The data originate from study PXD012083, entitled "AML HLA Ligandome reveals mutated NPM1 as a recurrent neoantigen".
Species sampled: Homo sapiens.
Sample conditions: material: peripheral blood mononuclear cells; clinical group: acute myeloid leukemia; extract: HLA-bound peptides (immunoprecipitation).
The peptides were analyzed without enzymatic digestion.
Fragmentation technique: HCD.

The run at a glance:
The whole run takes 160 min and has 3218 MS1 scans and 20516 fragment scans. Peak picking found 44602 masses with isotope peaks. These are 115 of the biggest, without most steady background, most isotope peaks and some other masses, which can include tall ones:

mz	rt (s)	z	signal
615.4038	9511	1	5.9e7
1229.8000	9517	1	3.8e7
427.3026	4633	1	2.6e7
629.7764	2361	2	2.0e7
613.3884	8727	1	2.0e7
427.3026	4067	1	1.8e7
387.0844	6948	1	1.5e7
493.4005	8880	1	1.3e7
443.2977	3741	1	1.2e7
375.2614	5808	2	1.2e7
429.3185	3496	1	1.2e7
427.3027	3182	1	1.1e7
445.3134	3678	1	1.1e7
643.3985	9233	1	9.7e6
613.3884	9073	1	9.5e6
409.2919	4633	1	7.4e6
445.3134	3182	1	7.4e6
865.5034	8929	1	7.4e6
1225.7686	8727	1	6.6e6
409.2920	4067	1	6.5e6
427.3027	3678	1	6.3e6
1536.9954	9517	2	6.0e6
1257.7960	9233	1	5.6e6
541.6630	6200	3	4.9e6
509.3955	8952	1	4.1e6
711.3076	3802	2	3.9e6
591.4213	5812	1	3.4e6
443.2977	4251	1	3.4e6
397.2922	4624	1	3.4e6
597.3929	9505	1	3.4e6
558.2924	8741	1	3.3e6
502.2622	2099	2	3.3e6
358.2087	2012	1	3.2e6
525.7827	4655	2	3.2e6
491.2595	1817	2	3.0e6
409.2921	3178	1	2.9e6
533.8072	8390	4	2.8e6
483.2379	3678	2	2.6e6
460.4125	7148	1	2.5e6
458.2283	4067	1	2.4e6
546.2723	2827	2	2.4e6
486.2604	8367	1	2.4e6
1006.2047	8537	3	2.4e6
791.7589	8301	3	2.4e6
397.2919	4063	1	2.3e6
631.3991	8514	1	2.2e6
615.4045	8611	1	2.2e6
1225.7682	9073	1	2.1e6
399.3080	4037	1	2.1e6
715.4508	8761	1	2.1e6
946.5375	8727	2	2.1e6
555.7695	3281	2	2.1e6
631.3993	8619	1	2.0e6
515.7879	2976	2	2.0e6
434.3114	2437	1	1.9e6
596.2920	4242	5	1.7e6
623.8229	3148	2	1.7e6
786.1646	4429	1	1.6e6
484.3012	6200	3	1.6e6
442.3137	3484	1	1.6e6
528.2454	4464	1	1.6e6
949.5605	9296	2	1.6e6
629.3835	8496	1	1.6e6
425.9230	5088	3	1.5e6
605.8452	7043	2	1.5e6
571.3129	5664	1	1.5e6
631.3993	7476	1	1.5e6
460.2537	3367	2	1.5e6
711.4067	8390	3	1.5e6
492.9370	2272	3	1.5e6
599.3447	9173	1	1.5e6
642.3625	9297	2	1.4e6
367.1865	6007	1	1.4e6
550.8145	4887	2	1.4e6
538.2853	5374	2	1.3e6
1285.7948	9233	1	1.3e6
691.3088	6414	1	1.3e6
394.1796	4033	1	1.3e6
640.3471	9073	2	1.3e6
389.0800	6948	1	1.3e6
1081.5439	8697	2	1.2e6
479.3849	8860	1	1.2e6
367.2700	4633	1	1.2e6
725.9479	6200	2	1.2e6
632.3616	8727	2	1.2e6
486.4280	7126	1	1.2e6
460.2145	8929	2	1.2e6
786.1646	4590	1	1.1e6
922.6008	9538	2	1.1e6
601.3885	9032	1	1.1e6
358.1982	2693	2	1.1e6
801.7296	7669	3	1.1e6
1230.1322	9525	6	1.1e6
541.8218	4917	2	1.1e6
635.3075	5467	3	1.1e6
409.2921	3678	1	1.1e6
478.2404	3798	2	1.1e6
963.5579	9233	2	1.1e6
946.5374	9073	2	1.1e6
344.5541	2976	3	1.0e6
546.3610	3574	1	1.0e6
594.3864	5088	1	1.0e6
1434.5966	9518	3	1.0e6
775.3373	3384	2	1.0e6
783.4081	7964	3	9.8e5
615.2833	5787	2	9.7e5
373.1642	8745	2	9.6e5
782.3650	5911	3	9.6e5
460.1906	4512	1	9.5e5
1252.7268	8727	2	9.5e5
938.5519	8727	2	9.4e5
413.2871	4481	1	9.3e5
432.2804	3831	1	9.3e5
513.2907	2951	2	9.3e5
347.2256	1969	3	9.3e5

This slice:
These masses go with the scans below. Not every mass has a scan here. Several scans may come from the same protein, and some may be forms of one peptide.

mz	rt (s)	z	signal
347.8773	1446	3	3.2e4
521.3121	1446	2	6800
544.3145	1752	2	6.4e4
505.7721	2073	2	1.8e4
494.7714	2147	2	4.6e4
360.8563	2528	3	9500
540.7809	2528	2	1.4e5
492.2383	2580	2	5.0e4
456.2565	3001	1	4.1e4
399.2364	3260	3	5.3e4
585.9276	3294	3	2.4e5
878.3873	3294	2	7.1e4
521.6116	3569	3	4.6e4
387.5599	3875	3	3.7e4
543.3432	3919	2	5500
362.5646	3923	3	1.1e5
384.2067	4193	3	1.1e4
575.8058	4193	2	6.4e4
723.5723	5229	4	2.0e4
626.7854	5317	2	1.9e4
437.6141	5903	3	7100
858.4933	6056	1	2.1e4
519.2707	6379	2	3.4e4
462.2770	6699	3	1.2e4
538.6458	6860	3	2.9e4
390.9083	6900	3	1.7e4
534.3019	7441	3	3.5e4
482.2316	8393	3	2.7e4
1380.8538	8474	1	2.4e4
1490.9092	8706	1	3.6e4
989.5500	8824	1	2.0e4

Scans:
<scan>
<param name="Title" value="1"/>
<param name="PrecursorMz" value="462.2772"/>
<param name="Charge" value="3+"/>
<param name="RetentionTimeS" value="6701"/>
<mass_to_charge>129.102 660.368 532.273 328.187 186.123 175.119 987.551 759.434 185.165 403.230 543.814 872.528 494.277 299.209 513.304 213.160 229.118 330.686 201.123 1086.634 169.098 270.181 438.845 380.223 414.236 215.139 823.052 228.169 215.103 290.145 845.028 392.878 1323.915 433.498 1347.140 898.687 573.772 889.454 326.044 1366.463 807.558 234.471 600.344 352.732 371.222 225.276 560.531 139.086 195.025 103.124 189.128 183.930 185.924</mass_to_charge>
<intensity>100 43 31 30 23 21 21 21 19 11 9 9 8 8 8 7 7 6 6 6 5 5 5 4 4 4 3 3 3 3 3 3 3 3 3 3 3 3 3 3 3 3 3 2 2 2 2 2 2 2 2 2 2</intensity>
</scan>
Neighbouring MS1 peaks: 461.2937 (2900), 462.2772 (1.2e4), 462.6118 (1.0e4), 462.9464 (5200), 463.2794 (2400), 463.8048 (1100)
Annotated peaks: y1 (175.119); y2 (290.145); y3 (403.230); y4 (532.273); y5 (660.368); y5^2 (330.686); y6 (759.434); y6^2 (380.223); y7 (872.528); y8 (987.551); y8^2 (494.277); y9 (1086.634); y9^2 (543.814); y10^2 (600.344); b2 (186.123); b3 (299.209); b5 (513.304); y6-H2O^2 (371.222); b2-NH3 (169.098); internal-IV-CO (185.165); internal-DL-CO (201.123); internal-IV (213.160); internal-VD (215.103); internal-VK (228.169); internal-DL (229.118); internal-IVD (328.187)
Candidates, best first:
1. GKIVDLVKELDR | very high, 99%

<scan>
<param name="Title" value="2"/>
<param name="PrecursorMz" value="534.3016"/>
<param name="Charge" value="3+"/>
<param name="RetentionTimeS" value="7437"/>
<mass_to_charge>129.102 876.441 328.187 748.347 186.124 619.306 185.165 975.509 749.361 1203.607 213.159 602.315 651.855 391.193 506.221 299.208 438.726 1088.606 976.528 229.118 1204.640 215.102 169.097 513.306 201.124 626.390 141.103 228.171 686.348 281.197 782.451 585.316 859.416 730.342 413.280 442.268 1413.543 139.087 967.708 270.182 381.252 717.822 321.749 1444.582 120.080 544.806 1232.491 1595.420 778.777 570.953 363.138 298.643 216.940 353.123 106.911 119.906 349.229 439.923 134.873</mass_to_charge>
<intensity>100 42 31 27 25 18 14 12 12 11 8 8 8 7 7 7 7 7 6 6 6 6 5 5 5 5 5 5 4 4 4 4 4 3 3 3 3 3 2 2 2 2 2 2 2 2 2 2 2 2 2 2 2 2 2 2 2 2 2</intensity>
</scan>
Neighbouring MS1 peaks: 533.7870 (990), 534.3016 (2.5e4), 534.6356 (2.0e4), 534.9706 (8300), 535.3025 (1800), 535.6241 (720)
Against scan 1, the neutral mass is about 216.07 Da heavier. Recurring here: scan 1's b2, b3 and b5. Moved by the same mass: scan 1's y1 to 391.193 (y3 here), y2 to 506.221 (y4 here), y3 to 619.306 (y5 here), y4 to 748.347 (y6 here), y5 to 876.441 (y7 here).
Annotated peaks: y3 (391.193); y4 (506.221); y5 (619.306); y6 (748.347); y7 (876.441); y7^2 (438.726); y8 (975.509); y9 (1088.606); y9^2 (544.806); y10 (1203.607); y10^2 (602.315); y11^2 (651.855); b2 (186.124); b3 (299.208); b5 (513.306); b6 (626.390); y6-H2O (730.342); y7-NH3 (859.416); b2-NH3 (169.097); b3-H2O (281.197); b3-H2O^2 (141.103); b4-NH3 (381.252); internal-IV-CO (185.165); internal-DL-CO (201.124); internal-IV (213.159); internal-VD (215.102); internal-VK (228.171); internal-DL (229.118); internal-IVD (328.187)
Candidates, best first:
1. GKIVDLVKELDRDT | very high, 99%

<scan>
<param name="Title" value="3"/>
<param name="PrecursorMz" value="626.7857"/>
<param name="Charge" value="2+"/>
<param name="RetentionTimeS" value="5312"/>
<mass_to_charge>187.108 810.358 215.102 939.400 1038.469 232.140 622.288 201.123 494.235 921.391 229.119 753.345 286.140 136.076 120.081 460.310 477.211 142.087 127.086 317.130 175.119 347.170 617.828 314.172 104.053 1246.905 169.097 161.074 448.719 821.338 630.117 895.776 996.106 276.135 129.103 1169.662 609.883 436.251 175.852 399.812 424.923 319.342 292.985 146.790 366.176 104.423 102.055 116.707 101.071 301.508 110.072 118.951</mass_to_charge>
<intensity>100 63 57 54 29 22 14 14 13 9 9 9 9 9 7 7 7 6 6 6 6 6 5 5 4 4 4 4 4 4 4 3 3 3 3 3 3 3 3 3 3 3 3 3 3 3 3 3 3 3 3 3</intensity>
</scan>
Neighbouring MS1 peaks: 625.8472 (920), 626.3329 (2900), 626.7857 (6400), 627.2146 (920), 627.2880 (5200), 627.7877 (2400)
Annotated peaks: no assignments
Candidates, best first: no reliable match

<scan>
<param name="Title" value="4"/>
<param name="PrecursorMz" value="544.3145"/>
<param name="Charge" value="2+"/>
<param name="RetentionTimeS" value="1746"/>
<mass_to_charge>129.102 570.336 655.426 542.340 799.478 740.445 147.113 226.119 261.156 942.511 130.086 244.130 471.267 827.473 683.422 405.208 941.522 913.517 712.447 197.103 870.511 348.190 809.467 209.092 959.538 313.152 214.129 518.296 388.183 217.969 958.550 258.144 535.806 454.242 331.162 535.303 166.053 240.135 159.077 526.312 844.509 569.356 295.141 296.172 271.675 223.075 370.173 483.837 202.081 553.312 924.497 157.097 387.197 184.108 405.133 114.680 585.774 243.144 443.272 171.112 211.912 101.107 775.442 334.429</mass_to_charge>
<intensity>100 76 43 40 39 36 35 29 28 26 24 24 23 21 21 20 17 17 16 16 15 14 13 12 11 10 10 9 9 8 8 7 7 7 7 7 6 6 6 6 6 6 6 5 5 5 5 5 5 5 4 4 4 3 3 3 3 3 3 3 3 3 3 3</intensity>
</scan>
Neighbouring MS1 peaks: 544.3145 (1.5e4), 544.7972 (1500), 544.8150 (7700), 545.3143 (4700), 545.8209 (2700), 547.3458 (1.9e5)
Annotated peaks: y1 (147.113); y2 (261.156); y3 (348.190); y4 (405.208); y5 (518.296); y8 (775.442); b2 (214.129); b5 (471.267); b6 (570.336); b7 (683.422); b8 (740.445); b9 (827.473); b10 (941.522); y1-H2O (129.102); y1-NH3 (130.086); y2-H2O (243.144); y2-NH3 (244.130); y3-NH3 (331.162); y4-H2O (387.197); y4-NH3 (388.183); b2-NH3 (197.103); b3-NH3 (296.172); b5-NH3 (454.242); b6-NH3 (553.312); b9-H2O (809.467); b10-NH3 (924.497); a5 (443.272); a6 (542.340); a7 (655.426); a8 (712.447); a9 (799.478); precursor-H2O^2 (535.303); precursor-NH3^2 (535.806); internal-VG (157.097); internal-GT (159.077); internal-IG (171.112); internal-SN (202.081); internal-VGT-H2O (240.135); internal-VGT (258.144); imm. K (101.107)
Candidates, best first:
1. GRVGTVIGSNK | very high, 99%

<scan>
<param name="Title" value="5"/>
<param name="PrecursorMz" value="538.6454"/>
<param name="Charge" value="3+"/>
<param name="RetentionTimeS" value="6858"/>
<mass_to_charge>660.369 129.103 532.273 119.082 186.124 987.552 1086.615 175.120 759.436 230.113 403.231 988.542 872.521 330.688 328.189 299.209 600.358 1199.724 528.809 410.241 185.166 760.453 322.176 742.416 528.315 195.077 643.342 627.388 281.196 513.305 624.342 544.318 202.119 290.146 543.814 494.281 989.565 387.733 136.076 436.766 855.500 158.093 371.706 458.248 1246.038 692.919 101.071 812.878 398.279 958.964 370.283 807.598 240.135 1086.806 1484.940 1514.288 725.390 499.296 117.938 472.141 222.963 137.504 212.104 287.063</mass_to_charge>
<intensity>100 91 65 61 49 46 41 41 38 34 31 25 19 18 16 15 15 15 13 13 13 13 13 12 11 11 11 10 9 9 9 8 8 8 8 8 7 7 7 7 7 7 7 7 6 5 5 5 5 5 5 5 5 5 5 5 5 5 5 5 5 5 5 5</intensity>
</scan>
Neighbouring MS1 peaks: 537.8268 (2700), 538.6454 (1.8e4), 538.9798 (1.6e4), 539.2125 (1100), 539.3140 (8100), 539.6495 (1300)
Against scan 1, the neutral mass is about 229.10 Da heavier. The peaks in common include scan 1's y5^2, y6, y7, y8, y8^2, y9, y9^2 and y10^2. Moved by the same mass: scan 1's b3 to 528.315 (b5 here), b5 to 742.416 (b7 here).
Annotated peaks: y1 (175.120); y2 (290.146); y3 (403.231); y3^2 (202.119); y4 (532.273); y5 (660.369); y5^2 (330.688); y6 (759.436); y7 (872.521); y7^2 (436.766); y8 (987.552); y8^2 (494.281); y9 (1086.615); y9^2 (543.814); y10^2 (600.358); y12^2 (692.919); b2 (230.113); b5 (528.315); b6 (627.388); b7 (742.416); b7^2 (371.706); b8 (855.500); y1-NH3 (158.093); y5-NH3 (643.342); y5-NH3^2 (322.176); b2-H2O (212.104); b7-NH3 (725.390); internal-GK (186.124); internal-GKI (299.209); internal-IVD (328.189); internal-GKIV (398.279); imm. Q (101.071); y9^2 iso1 (544.318)
Candidates, best first:
1. TQGKIVDLVKELDR | very high, 99%

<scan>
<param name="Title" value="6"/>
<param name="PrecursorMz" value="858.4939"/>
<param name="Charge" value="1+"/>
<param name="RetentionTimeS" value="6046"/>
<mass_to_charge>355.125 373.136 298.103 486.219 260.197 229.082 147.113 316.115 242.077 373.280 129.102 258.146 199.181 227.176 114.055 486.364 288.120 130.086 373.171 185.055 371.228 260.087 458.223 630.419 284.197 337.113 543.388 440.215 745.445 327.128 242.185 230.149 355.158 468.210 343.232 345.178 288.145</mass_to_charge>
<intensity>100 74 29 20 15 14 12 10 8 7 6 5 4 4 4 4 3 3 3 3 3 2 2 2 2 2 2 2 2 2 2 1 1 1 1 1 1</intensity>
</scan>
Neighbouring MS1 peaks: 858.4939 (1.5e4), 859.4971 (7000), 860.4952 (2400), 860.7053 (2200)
Annotated peaks: y1 (147.113); y2 (260.197); y3 (373.280); y4 (486.364); y5 (543.388); y6 (630.419); y7 (745.445); b1 (114.055); b2 (229.082); b3 (316.115); b4 (373.136); b5 (486.219); y1-H2O (129.102); y2-H2O (242.185); b4-H2O (355.125); b5-H2O (468.210); a3 (288.120); a5 (458.223); internal-LL-CO (199.181); internal-LL (227.176); internal-DSG-H2O (242.077); internal-SGL (258.146); internal-DSG (260.087); internal-GLL (284.197); internal-SGLL (371.228); internal-DSGL (373.171)
Candidates, best first:
1. [Acetyl]-ADSGLLLK | very high, 99%

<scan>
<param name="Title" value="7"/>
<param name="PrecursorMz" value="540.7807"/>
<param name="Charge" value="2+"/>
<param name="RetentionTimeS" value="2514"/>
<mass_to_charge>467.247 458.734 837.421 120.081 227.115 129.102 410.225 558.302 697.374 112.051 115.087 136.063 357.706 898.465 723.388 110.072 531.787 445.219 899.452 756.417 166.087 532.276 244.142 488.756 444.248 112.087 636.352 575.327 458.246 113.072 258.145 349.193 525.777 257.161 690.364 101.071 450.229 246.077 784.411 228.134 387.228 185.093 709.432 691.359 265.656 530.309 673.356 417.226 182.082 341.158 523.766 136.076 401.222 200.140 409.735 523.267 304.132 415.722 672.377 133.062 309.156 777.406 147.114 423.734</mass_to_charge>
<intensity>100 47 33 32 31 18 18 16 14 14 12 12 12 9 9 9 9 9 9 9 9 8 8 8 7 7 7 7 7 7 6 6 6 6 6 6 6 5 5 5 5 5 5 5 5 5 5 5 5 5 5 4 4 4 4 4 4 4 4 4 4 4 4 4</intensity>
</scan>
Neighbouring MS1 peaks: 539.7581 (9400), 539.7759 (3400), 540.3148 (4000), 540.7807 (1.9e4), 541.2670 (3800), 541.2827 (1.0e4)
Annotated peaks: y1 (166.087); y4 (523.267); y5 (636.352); y6 (723.388); y7 (837.421); b2 (244.142); b4 (445.219); b5 (558.302); b6^2 (357.706); b7^2 (401.222); b8^2 (458.246); y8-NH3^2 (488.756); b2-NH3 (227.115); b3-NH3 (341.158); b6-NH3 (697.374); b6-NH3^2 (349.193); b7-NH3 (784.411); b8-NH3 (898.465); a4 (417.226); a5 (530.309); precursor-NH3^2 (532.276); imm. R-NH3 (112.087); imm. F (120.081)
Candidates, best first:
1. SRNSLRSNF | very high, 99%

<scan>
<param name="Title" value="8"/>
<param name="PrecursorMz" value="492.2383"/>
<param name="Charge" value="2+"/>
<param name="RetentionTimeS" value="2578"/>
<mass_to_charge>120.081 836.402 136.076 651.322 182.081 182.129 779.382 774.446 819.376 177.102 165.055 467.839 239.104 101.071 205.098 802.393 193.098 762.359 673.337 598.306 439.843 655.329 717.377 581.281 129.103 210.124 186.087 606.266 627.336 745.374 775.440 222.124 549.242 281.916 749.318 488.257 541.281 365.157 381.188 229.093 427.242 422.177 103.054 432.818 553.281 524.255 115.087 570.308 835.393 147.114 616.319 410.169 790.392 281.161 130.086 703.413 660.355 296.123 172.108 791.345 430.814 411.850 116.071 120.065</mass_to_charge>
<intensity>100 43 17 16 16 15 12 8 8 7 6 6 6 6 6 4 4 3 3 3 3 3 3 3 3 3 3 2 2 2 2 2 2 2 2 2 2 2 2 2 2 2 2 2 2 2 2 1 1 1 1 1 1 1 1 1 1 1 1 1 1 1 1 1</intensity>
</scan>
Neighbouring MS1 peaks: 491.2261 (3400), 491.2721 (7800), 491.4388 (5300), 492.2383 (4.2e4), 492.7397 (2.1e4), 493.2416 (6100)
Annotated peaks: y1 (182.081); y2 (239.104); b3 (186.087); b8 (598.306); b9 (745.374); b10 (802.393); b8-NH3 (581.281); a2 (101.071); a8 (570.308); a9 (717.377); internal-FG-CO (177.102); internal-FG (205.098); imm. F (120.081); imm. Y (136.076)
Candidates, best first:
1. GAGGARGAFGY | low, 55%
2. none of these | low, 45%

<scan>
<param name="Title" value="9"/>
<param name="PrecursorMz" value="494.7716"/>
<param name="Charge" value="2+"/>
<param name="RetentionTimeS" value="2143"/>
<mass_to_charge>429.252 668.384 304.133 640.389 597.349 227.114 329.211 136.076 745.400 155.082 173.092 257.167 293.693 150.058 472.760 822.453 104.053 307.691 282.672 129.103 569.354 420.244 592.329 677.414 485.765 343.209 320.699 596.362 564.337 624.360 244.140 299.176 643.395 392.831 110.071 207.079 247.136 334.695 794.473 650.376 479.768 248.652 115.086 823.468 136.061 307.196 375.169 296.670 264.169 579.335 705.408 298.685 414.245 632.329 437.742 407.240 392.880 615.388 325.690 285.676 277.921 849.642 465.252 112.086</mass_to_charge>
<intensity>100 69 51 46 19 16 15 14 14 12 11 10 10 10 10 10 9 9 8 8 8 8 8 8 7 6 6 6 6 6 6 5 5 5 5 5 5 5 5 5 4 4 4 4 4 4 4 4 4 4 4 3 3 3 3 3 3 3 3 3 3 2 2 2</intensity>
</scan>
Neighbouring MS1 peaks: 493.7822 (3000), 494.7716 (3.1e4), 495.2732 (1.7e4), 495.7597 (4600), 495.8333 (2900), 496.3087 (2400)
Annotated peaks: y1 (150.058); y2 (207.079); y3 (304.133); y4 (375.169); y7 (745.400); b2 (244.140); b4^2 (257.167); b5^2 (307.691); b6^2 (343.209); b8^2 (420.244); b2-NH3 (227.114); b4-NH3^2 (248.652); b5-H2O (596.362); b5-NH3 (597.349); b5-H2O^2 (298.685); b5-NH3^2 (299.176); b6-NH3 (668.384); b6-NH3^2 (334.695); b8-NH3 (822.453); precursor-H2O^2 (485.765); internal-PG (155.082); internal-TA (173.092); imm. M (104.053); imm. R-NH3 (112.086)
Candidates, best first:
1. SRLRTAPGM | very high, 99%

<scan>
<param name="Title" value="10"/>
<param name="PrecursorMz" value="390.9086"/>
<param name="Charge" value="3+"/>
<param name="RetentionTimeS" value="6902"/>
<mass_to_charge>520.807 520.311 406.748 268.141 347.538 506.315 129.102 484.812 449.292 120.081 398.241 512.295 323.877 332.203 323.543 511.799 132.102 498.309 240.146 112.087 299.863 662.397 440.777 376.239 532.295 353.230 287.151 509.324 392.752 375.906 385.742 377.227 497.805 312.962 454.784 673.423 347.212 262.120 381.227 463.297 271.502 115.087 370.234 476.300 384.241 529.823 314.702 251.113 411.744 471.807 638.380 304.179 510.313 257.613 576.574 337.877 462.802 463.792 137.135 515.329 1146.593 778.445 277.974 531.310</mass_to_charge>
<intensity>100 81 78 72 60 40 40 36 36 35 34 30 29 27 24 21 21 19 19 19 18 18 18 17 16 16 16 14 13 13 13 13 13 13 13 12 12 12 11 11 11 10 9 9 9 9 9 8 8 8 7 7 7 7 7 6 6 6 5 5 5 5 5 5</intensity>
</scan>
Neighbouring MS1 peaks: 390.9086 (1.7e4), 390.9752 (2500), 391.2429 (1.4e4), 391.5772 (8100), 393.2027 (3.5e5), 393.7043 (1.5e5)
Annotated peaks: y1 (132.102); y4 (515.329); y5 (662.397); b2 (268.141); b3 (381.227); b4 (509.324); b6^2 (406.748); b8^2 (520.311); y4-NH3 (498.309); b2-NH3 (251.113); b5-H2O (638.380); b8-NH3^2 (511.799); a2 (240.146); a3 (353.230); imm. R-NH3 (112.087); imm. F (120.081)
Candidates, best first:
1. [Gln->pyro-Glu]-QRLKFRLNL | very high, 99%

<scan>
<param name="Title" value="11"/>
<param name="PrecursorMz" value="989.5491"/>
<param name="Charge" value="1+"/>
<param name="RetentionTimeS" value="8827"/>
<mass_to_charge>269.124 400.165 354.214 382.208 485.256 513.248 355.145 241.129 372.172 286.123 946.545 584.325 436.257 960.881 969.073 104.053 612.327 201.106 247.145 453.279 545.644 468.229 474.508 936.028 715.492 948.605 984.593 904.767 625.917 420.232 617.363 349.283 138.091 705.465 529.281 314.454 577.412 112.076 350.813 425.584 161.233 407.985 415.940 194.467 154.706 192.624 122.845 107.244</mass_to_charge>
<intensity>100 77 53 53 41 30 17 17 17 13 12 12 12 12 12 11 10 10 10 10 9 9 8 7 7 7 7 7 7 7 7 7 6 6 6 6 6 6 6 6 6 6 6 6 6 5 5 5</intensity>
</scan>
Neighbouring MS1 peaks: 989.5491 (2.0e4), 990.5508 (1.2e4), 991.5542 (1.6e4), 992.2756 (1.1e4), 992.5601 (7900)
Annotated peaks: b3 (286.123); b4 (400.165); b5 (513.248); b6 (612.327); a2 (201.106); a4 (372.172); a5 (485.256); a6 (584.325); internal-PGN (269.124); internal-PGNI (382.208); imm. M (104.053)
Candidates, best first:
1. MPGNIVFVL | high, 95%

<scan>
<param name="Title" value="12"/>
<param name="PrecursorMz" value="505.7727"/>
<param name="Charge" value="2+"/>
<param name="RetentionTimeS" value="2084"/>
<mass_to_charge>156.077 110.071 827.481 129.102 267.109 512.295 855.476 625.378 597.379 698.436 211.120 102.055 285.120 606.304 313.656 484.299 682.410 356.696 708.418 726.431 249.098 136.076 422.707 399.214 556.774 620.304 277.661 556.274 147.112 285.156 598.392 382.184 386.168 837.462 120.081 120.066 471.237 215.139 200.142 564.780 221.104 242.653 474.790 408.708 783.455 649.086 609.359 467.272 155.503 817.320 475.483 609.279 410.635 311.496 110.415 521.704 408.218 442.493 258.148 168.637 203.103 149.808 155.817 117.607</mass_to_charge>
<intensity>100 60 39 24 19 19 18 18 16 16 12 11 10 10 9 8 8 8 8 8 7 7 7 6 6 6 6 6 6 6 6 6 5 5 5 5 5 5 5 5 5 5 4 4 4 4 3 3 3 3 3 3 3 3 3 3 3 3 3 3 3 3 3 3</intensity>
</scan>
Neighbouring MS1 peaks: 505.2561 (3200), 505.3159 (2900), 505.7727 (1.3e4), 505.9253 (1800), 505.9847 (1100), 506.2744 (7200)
Annotated peaks: y1 (156.077); y2 (285.120); y3 (386.168); b4 (399.214); b5 (512.295); b6 (625.378); b7 (726.431); b8 (855.476); y2-H2O (267.109); b2-NH3 (211.120); b4-NH3 (382.184); b7-H2O (708.418); b8-H2O (837.462); a5 (484.299); a7 (698.436); a8 (827.481); internal-LT (215.139); internal-NGL (285.156); imm. E (102.055); imm. H (110.071)
Candidates, best first:
1. ARNGLLTEH | very high, 99%

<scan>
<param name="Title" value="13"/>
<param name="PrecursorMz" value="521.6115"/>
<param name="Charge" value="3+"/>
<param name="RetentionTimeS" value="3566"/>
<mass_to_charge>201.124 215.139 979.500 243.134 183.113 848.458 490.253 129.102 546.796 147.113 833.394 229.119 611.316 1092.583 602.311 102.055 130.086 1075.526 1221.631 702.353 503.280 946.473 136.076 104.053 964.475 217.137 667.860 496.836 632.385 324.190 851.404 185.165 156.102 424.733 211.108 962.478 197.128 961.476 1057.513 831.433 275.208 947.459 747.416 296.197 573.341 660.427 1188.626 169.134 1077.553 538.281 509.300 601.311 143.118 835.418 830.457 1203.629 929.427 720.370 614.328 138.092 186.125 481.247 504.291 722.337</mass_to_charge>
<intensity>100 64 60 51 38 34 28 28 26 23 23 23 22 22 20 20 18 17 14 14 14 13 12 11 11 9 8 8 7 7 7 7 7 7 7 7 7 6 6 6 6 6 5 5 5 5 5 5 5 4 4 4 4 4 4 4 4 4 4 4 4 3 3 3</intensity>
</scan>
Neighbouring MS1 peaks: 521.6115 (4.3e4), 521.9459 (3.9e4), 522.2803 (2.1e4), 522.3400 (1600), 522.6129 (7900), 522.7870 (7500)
Annotated peaks: y1 (147.113); y2 (275.208); y6 (632.385); y7 (747.416); y8 (848.458); y8^2 (424.733); y9 (979.500); y9^2 (490.253); y10 (1092.583); y10^2 (546.796); y11 (1221.631); y11^2 (611.316); y12^2 (667.860); b2 (229.119); y1-H2O (129.102); y1-NH3 (130.086); y8-H2O (830.457); y8-NH3 (831.433); y9-NH3 (962.478); y9-H2O^2 (481.247); y10-NH3^2 (538.281); y11-H2O^2 (602.311); b2-H2O (211.108); b3-H2O (324.190); a1 (102.055); a2 (201.124); internal-GK (186.125); internal-IE-CO (215.139); internal-IE (243.134); imm. M (104.053)
Candidates, best first:
1. EVIEIMTDRGSGKK | very high, 99%

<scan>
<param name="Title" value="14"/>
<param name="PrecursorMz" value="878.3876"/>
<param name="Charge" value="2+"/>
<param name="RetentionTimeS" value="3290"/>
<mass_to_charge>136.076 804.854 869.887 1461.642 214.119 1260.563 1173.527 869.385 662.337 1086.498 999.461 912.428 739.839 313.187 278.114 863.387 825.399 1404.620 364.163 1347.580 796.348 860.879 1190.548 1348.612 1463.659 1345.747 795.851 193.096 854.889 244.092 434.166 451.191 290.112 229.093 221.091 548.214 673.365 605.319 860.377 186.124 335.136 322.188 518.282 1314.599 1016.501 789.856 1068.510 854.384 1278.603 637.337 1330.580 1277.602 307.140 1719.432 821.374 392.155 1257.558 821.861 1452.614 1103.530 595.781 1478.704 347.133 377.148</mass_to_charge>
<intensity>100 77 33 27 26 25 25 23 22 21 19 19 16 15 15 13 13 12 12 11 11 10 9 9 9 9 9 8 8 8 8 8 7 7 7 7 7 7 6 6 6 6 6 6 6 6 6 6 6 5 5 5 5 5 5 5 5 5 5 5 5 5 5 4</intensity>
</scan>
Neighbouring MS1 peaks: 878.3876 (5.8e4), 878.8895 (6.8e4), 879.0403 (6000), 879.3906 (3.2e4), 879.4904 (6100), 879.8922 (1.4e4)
Annotated peaks: y2 (322.188); y9 (1016.501); y10 (1103.530); y11 (1190.548); y11^2 (595.781); y12 (1277.602); y15^2 (739.839); y16^2 (821.374); b3 (278.114); b4 (335.136); b5 (392.155); b17^2 (795.851); y4-NH3 (518.282); y5-NH3 (605.319); y6-NH3 (662.337); y7-NH3 (825.399); y8-NH3 (912.428); y9-NH3 (999.461); y10-NH3 (1086.498); y11-NH3 (1173.527); y12-NH3 (1260.563); y13-NH3 (1347.580); y14-NH3 (1404.620); y15-NH3 (1461.642); b7-H2O (548.214); a4 (307.140); a5 (364.163); precursor-H2O^2 (869.385); precursor-NH3^2 (869.887); internal-GY-CO (193.096); internal-GY (221.091); imm. Y (136.076); b17^2 iso1 (796.348); y12 iso1 (1278.603)
Candidates, best first:
1. GGYGGSSSSSSYGSGRRF | very high, 99%

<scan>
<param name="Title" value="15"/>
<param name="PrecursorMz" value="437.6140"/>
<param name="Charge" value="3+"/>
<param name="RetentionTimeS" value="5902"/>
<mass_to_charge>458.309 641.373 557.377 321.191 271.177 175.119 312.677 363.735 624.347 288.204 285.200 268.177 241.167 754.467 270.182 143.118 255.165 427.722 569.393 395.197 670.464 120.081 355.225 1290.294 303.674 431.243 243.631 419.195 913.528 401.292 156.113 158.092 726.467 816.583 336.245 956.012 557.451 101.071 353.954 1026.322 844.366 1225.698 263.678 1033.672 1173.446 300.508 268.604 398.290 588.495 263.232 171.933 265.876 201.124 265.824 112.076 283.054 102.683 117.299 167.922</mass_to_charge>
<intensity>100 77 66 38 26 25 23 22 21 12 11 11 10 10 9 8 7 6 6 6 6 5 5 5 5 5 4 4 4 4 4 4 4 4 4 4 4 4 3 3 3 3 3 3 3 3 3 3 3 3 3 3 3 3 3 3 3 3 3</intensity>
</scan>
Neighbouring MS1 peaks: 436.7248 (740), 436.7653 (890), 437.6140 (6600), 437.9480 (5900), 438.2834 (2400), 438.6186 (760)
Annotated peaks: y1 (175.119); y2 (288.204); y3 (401.292); y4 (458.309); y5 (557.377); y6 (670.464); b2 (285.200); b3 (398.290); b4^2 (263.678); b5 (641.373); b5^2 (321.191); b6 (754.467); y1-NH3 (158.092); y2-NH3 (271.177); b2-NH3 (268.177); b4-NH3^2 (255.165); b5-NH3 (624.347); b5-NH3^2 (312.677); a6 (726.467); internal-IVG (270.182); imm. Q (101.071)
Candidates, best first:
1. KRIQDIVGILR | very high, 99%

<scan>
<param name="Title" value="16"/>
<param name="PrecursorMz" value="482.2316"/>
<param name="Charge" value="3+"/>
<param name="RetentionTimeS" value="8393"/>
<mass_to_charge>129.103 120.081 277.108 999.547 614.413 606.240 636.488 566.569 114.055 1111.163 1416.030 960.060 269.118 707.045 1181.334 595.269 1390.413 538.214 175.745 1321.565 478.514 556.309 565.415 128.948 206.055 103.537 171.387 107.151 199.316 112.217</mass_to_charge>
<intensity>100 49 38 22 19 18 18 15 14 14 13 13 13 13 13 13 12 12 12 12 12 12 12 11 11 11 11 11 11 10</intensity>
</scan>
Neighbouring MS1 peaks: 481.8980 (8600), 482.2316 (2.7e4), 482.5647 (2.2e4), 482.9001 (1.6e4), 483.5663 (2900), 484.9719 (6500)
Annotated peaks: no assignments
Candidates, best first: unassigned

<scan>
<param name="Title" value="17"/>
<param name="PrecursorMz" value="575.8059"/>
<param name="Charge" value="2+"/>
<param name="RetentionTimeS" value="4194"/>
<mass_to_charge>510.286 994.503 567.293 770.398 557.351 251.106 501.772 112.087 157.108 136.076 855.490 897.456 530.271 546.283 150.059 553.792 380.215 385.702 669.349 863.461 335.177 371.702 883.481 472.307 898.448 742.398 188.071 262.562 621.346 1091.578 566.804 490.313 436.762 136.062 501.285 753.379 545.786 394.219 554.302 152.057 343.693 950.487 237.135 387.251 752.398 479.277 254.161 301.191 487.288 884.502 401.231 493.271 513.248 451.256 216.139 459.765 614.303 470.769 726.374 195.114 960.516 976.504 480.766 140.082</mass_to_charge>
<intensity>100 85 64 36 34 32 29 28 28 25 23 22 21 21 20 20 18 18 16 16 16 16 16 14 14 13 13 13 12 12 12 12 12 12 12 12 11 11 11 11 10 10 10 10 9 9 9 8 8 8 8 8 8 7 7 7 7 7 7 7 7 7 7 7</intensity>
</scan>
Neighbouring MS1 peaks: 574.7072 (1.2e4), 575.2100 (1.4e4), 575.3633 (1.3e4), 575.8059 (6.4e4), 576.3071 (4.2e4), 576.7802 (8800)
Annotated peaks: y1 (150.059); y2 (251.106); y5 (621.346); y7 (897.456); y8 (994.503); b2 (254.161); b3 (401.231); b4 (530.271); b5^2 (343.693); b6^2 (394.219); b8^2 (501.285); y8-H2O (976.504); b2-NH3 (237.135); b4-NH3 (513.248); b5-NH3 (669.349); b5-NH3^2 (335.177); b6-NH3 (770.398); b6-NH3^2 (385.702); b7-NH3 (883.481); precursor-H2O^2 (566.804); precursor-NH3^2 (567.293); imm. R-NH3 (112.087)
Candidates, best first:
1. RPFERTITM | very high, 99%

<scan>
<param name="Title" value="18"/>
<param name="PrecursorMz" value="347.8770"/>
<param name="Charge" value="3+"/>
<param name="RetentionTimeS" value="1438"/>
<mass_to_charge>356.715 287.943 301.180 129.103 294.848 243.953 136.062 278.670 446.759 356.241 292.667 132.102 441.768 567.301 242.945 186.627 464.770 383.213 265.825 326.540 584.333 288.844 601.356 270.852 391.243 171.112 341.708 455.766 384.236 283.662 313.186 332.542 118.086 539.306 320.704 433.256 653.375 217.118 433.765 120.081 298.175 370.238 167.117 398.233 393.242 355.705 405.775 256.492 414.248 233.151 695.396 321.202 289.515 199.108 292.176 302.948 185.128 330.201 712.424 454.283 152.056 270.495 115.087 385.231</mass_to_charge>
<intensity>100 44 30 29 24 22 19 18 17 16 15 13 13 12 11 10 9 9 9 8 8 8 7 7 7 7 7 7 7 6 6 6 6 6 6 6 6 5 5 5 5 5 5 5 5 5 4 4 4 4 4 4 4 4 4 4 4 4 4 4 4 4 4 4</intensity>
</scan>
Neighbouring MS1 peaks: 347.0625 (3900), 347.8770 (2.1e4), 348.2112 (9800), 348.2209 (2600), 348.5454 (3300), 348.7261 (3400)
Annotated peaks: y1 (132.102); y2 (233.151); y3 (330.201); b5 (584.333); b5^2 (292.667); b6 (712.424); b6^2 (356.715); b8^2 (455.766); b3-NH3 (383.213); b5-NH3 (567.301); b5-H2O^2 (283.662); b6-NH3 (695.396); b8-H2O^2 (446.759); internal-PSK (313.186)
Candidates, best first:
1. RRSPSKPTL | very high, 99%

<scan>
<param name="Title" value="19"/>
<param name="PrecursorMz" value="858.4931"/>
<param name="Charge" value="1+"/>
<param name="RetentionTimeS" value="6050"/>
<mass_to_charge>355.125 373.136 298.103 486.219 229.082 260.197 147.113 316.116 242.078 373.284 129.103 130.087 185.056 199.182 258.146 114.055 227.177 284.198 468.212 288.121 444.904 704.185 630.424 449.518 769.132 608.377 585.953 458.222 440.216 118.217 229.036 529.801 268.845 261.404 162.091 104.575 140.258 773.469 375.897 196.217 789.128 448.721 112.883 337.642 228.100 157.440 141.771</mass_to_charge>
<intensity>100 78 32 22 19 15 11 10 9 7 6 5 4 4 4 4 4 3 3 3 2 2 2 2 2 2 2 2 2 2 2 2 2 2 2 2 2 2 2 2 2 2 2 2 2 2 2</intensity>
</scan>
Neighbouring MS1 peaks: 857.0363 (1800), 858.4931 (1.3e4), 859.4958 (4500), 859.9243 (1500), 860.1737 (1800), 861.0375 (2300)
Same precursor as scan 6 and at about the same time. The peaks in common include scan 6's b2, b3, b4, b5, y1, y2, y3 and y6.
Annotated peaks: y1 (147.113); y2 (260.197); y3 (373.284); y6 (630.424); b1 (114.055); b2 (229.082); b3 (316.116); b4 (373.136); b5 (486.219); y1-H2O (129.103); b4-H2O (355.125); b5-H2O (468.212); a3 (288.121); a5 (458.222); internal-LL-CO (199.182); internal-LL (227.177); internal-SGL (258.146); internal-GLL (284.198)
Candidates, best first:
1. [Acetyl]-ADSGLLLK | very high, 99%

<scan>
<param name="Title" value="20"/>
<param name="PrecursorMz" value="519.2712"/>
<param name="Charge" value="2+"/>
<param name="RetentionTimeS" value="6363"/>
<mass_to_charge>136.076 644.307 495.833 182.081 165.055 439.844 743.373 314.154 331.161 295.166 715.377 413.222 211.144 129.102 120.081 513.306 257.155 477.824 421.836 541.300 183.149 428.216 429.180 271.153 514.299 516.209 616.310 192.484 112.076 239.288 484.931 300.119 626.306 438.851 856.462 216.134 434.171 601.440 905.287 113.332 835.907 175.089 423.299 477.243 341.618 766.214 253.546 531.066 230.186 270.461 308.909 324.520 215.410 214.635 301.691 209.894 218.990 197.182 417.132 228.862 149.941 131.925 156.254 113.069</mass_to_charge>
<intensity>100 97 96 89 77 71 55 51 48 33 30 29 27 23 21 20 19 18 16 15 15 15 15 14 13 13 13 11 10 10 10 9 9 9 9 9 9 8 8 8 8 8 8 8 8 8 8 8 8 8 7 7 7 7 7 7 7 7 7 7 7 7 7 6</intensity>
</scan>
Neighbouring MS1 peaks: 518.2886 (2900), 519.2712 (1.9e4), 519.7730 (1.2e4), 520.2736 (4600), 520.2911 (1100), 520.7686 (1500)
Annotated peaks: y1 (182.081); y2 (295.166); b2 (216.134); b3 (331.161); b4 (428.216); b5 (541.300); b5^2 (271.153); b6 (644.307); b7 (743.373); b8 (856.462); b6-H2O (626.306); a5 (513.306); a6 (616.310); a7 (715.377); internal-SDP (300.119); internal-PIC (314.154); internal-PICV (413.222); internal-DPIC (429.180); imm. Y (136.076)
Candidates, best first:
1. KSDPICVLY | very high, 99%

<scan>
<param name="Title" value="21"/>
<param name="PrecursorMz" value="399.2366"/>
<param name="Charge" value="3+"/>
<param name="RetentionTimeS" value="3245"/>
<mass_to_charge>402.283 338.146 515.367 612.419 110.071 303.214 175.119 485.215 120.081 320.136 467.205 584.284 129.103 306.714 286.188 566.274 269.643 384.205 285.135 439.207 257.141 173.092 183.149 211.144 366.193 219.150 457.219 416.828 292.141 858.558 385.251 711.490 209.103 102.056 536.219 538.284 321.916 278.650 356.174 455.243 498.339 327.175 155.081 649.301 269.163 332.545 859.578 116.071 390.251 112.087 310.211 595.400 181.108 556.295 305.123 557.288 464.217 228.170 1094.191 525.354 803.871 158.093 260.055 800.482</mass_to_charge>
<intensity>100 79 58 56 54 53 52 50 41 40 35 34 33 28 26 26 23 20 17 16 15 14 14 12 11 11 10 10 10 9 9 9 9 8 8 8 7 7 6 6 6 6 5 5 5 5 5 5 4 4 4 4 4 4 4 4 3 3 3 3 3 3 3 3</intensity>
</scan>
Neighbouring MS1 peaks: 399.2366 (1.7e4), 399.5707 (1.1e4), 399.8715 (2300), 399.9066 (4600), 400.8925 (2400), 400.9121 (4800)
Annotated peaks: y1 (175.119); y2 (303.214); y3 (402.283); y4 (515.367); y5 (612.419); y5^2 (306.714); y6 (711.490); y7 (858.558); y8^3 (332.545); b3 (338.146); b4 (485.215); b5 (584.284); y1-NH3 (158.093); y2-NH3 (286.188); y4-NH3 (498.339); y5-NH3 (595.400); b3-H2O (320.136); b4-H2O (467.205); b5-H2O (566.274); a1 (102.056); a2 (173.092); a4 (457.219); internal-AH-CO (181.108); internal-PL-CO (183.149); internal-AH (209.103); internal-PL (211.144); internal-VK (228.170); internal-HF-CO (257.141); internal-HF (285.135); internal-VPL (310.211); internal-AHF (356.174); internal-HFV (384.205); internal-AHFV (455.243); imm. H (110.071); imm. R-NH3 (112.087); imm. F (120.081)
Candidates, best first:
1. EAHFVPLVKR | very high, 99%

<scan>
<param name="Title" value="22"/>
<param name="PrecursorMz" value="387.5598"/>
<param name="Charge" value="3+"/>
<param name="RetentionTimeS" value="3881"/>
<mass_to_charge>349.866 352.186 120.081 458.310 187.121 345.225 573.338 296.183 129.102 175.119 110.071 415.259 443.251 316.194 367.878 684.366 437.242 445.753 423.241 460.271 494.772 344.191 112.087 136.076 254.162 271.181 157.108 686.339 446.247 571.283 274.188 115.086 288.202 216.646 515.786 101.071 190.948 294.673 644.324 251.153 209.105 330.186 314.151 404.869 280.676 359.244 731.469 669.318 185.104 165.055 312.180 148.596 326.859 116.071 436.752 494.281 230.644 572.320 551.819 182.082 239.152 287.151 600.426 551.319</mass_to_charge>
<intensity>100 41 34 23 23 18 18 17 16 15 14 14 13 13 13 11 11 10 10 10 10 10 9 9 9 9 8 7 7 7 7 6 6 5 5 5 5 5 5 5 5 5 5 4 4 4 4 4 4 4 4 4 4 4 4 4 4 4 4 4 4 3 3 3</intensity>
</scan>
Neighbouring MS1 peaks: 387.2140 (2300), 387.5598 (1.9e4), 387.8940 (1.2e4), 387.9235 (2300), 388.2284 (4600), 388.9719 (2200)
Annotated peaks: y2 (288.202); y4 (458.310); y5 (573.338); b2^2 (157.108); b3 (460.271); b3^2 (230.644); b4^2 (294.673); b5^2 (352.186); b7^2 (437.242); y2-NH3 (271.181); y6-NH3 (684.366); y8-NH3^2 (494.281); b2-NH3 (296.183); b2-NH3^2 (148.596); b3-NH3 (443.251); b5-NH3 (686.339); imm. Q (101.071); imm. R-NH3 (112.087); imm. F (120.081)
Candidates, best first:
1. RRFQDAVRL | very high, 99%

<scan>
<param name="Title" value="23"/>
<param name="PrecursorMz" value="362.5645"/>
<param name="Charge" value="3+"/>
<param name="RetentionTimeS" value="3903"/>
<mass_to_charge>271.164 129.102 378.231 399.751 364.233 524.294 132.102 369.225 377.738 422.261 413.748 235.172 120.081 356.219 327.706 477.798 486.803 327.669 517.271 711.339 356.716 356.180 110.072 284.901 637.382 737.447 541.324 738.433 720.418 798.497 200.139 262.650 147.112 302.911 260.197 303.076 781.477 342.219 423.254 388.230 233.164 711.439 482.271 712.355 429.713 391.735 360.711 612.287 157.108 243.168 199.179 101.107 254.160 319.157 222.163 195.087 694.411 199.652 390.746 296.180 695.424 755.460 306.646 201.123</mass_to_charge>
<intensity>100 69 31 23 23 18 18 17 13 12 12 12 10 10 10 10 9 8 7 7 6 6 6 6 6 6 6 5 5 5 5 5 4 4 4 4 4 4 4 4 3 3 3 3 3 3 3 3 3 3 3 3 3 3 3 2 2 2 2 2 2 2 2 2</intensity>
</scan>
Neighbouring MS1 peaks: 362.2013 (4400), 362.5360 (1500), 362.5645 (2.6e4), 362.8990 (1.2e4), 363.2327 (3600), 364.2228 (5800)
Annotated peaks: y1 (132.102); y2 (260.197); b2^2 (157.108); b4 (541.324); b4^2 (271.164); b5^2 (327.706); b6 (755.460); b6^2 (378.231); b7^2 (413.748); b8^2 (477.798); y2-NH3 (243.168); b2-NH3 (296.180); b4-NH3 (524.294); b4-NH3^2 (262.650); b5-NH3 (637.382); b6-H2O (737.447); b6-NH3 (738.433); b6-H2O^2 (369.225); internal-AK (200.139); imm. K (101.107)
Candidates, best first:
1. RRIDITAKL | very high, 99%

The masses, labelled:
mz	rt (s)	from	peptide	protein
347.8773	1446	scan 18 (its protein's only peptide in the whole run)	RRSPSKPTL	CEP57 (rests on one peptide)
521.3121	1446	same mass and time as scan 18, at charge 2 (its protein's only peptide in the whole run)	RRSPSKPTL	CEP57 (rests on one peptide)
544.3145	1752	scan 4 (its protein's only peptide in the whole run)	GRVGTVIGSNK	PARP1 (rests on one peptide)
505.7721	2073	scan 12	ARNGLLTEH	SDCBP
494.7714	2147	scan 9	SRLRTAPGM	RBM4B (or a close relative)
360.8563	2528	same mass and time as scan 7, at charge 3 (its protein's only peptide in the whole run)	SRNSLRSNF	MARCHF7 (rests on one peptide)
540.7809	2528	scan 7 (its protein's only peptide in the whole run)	SRNSLRSNF	MARCHF7 (rests on one peptide)
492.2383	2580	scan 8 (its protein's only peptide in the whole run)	GAGGARGAFGY (uncertain)	VSIG8, if the peptide is right (rests on one peptide)
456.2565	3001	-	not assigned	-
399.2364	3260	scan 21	EAHFVPLVKR	PPP2R1A
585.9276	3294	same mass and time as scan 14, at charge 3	GGYGGSSSSSSYGSGRRF	HNRNPA1 (or a close relative)
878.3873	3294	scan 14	GGYGGSSSSSSYGSGRRF	HNRNPA1 (or a close relative)
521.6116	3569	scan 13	EVIEIMTDRGSGKK	HNRNPA1 (or a close relative)
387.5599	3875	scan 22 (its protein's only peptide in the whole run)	RRFQDAVRL	PFKP (rests on one peptide)
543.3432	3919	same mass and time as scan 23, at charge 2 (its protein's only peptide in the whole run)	RRIDITAKL	IFFO1 (or a close relative) (rests on one peptide)
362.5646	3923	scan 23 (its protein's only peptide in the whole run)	RRIDITAKL	IFFO1 (or a close relative) (rests on one peptide)
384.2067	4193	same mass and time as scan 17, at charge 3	RPFERTITM	SDCBP
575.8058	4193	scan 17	RPFERTITM	SDCBP
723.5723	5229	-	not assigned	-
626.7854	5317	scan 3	not assigned	-
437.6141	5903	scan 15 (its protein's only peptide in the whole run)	KRIQDIVGILR	NOP2 (rests on one peptide)
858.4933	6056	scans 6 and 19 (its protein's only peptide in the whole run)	[Acetyl]-ADSGLLLK	NOL9 (rests on one peptide)
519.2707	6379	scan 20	KSDPICVLY	CPNE8
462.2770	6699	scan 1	GKIVDLVKELDR	SERPINA1
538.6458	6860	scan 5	TQGKIVDLVKELDR	SERPINA1
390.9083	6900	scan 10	[Gln->pyro-Glu]-QRLKFRLNL	PSMB3
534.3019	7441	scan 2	GKIVDLVKELDRDT	SERPINA1
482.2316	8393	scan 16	not assigned	-
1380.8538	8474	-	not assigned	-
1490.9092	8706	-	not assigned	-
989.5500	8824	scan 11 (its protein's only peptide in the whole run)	MPGNIVFVL	NCF2 (rests on one peptide)

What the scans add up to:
- Scans 1, 2 and 5: 3 peptides of Alpha-1-antitrypsin (SERPINA1, P01009). These scans cover residues 189-204 of its 418 residues.
- Scans 12 and 17: 2 peptides of Syntenin-1 (SDCBP, O00560). These scans cover residues 193-201 and 228-236 of its 298 residues.
- Scans 13 and 14: 2 peptides of Heterogeneous nuclear ribonucleoprotein A1 (HNRNPA1, P09651). These scans cover residues 132-145 and 355-372 of its 372 residues. Each could also come from a close relative.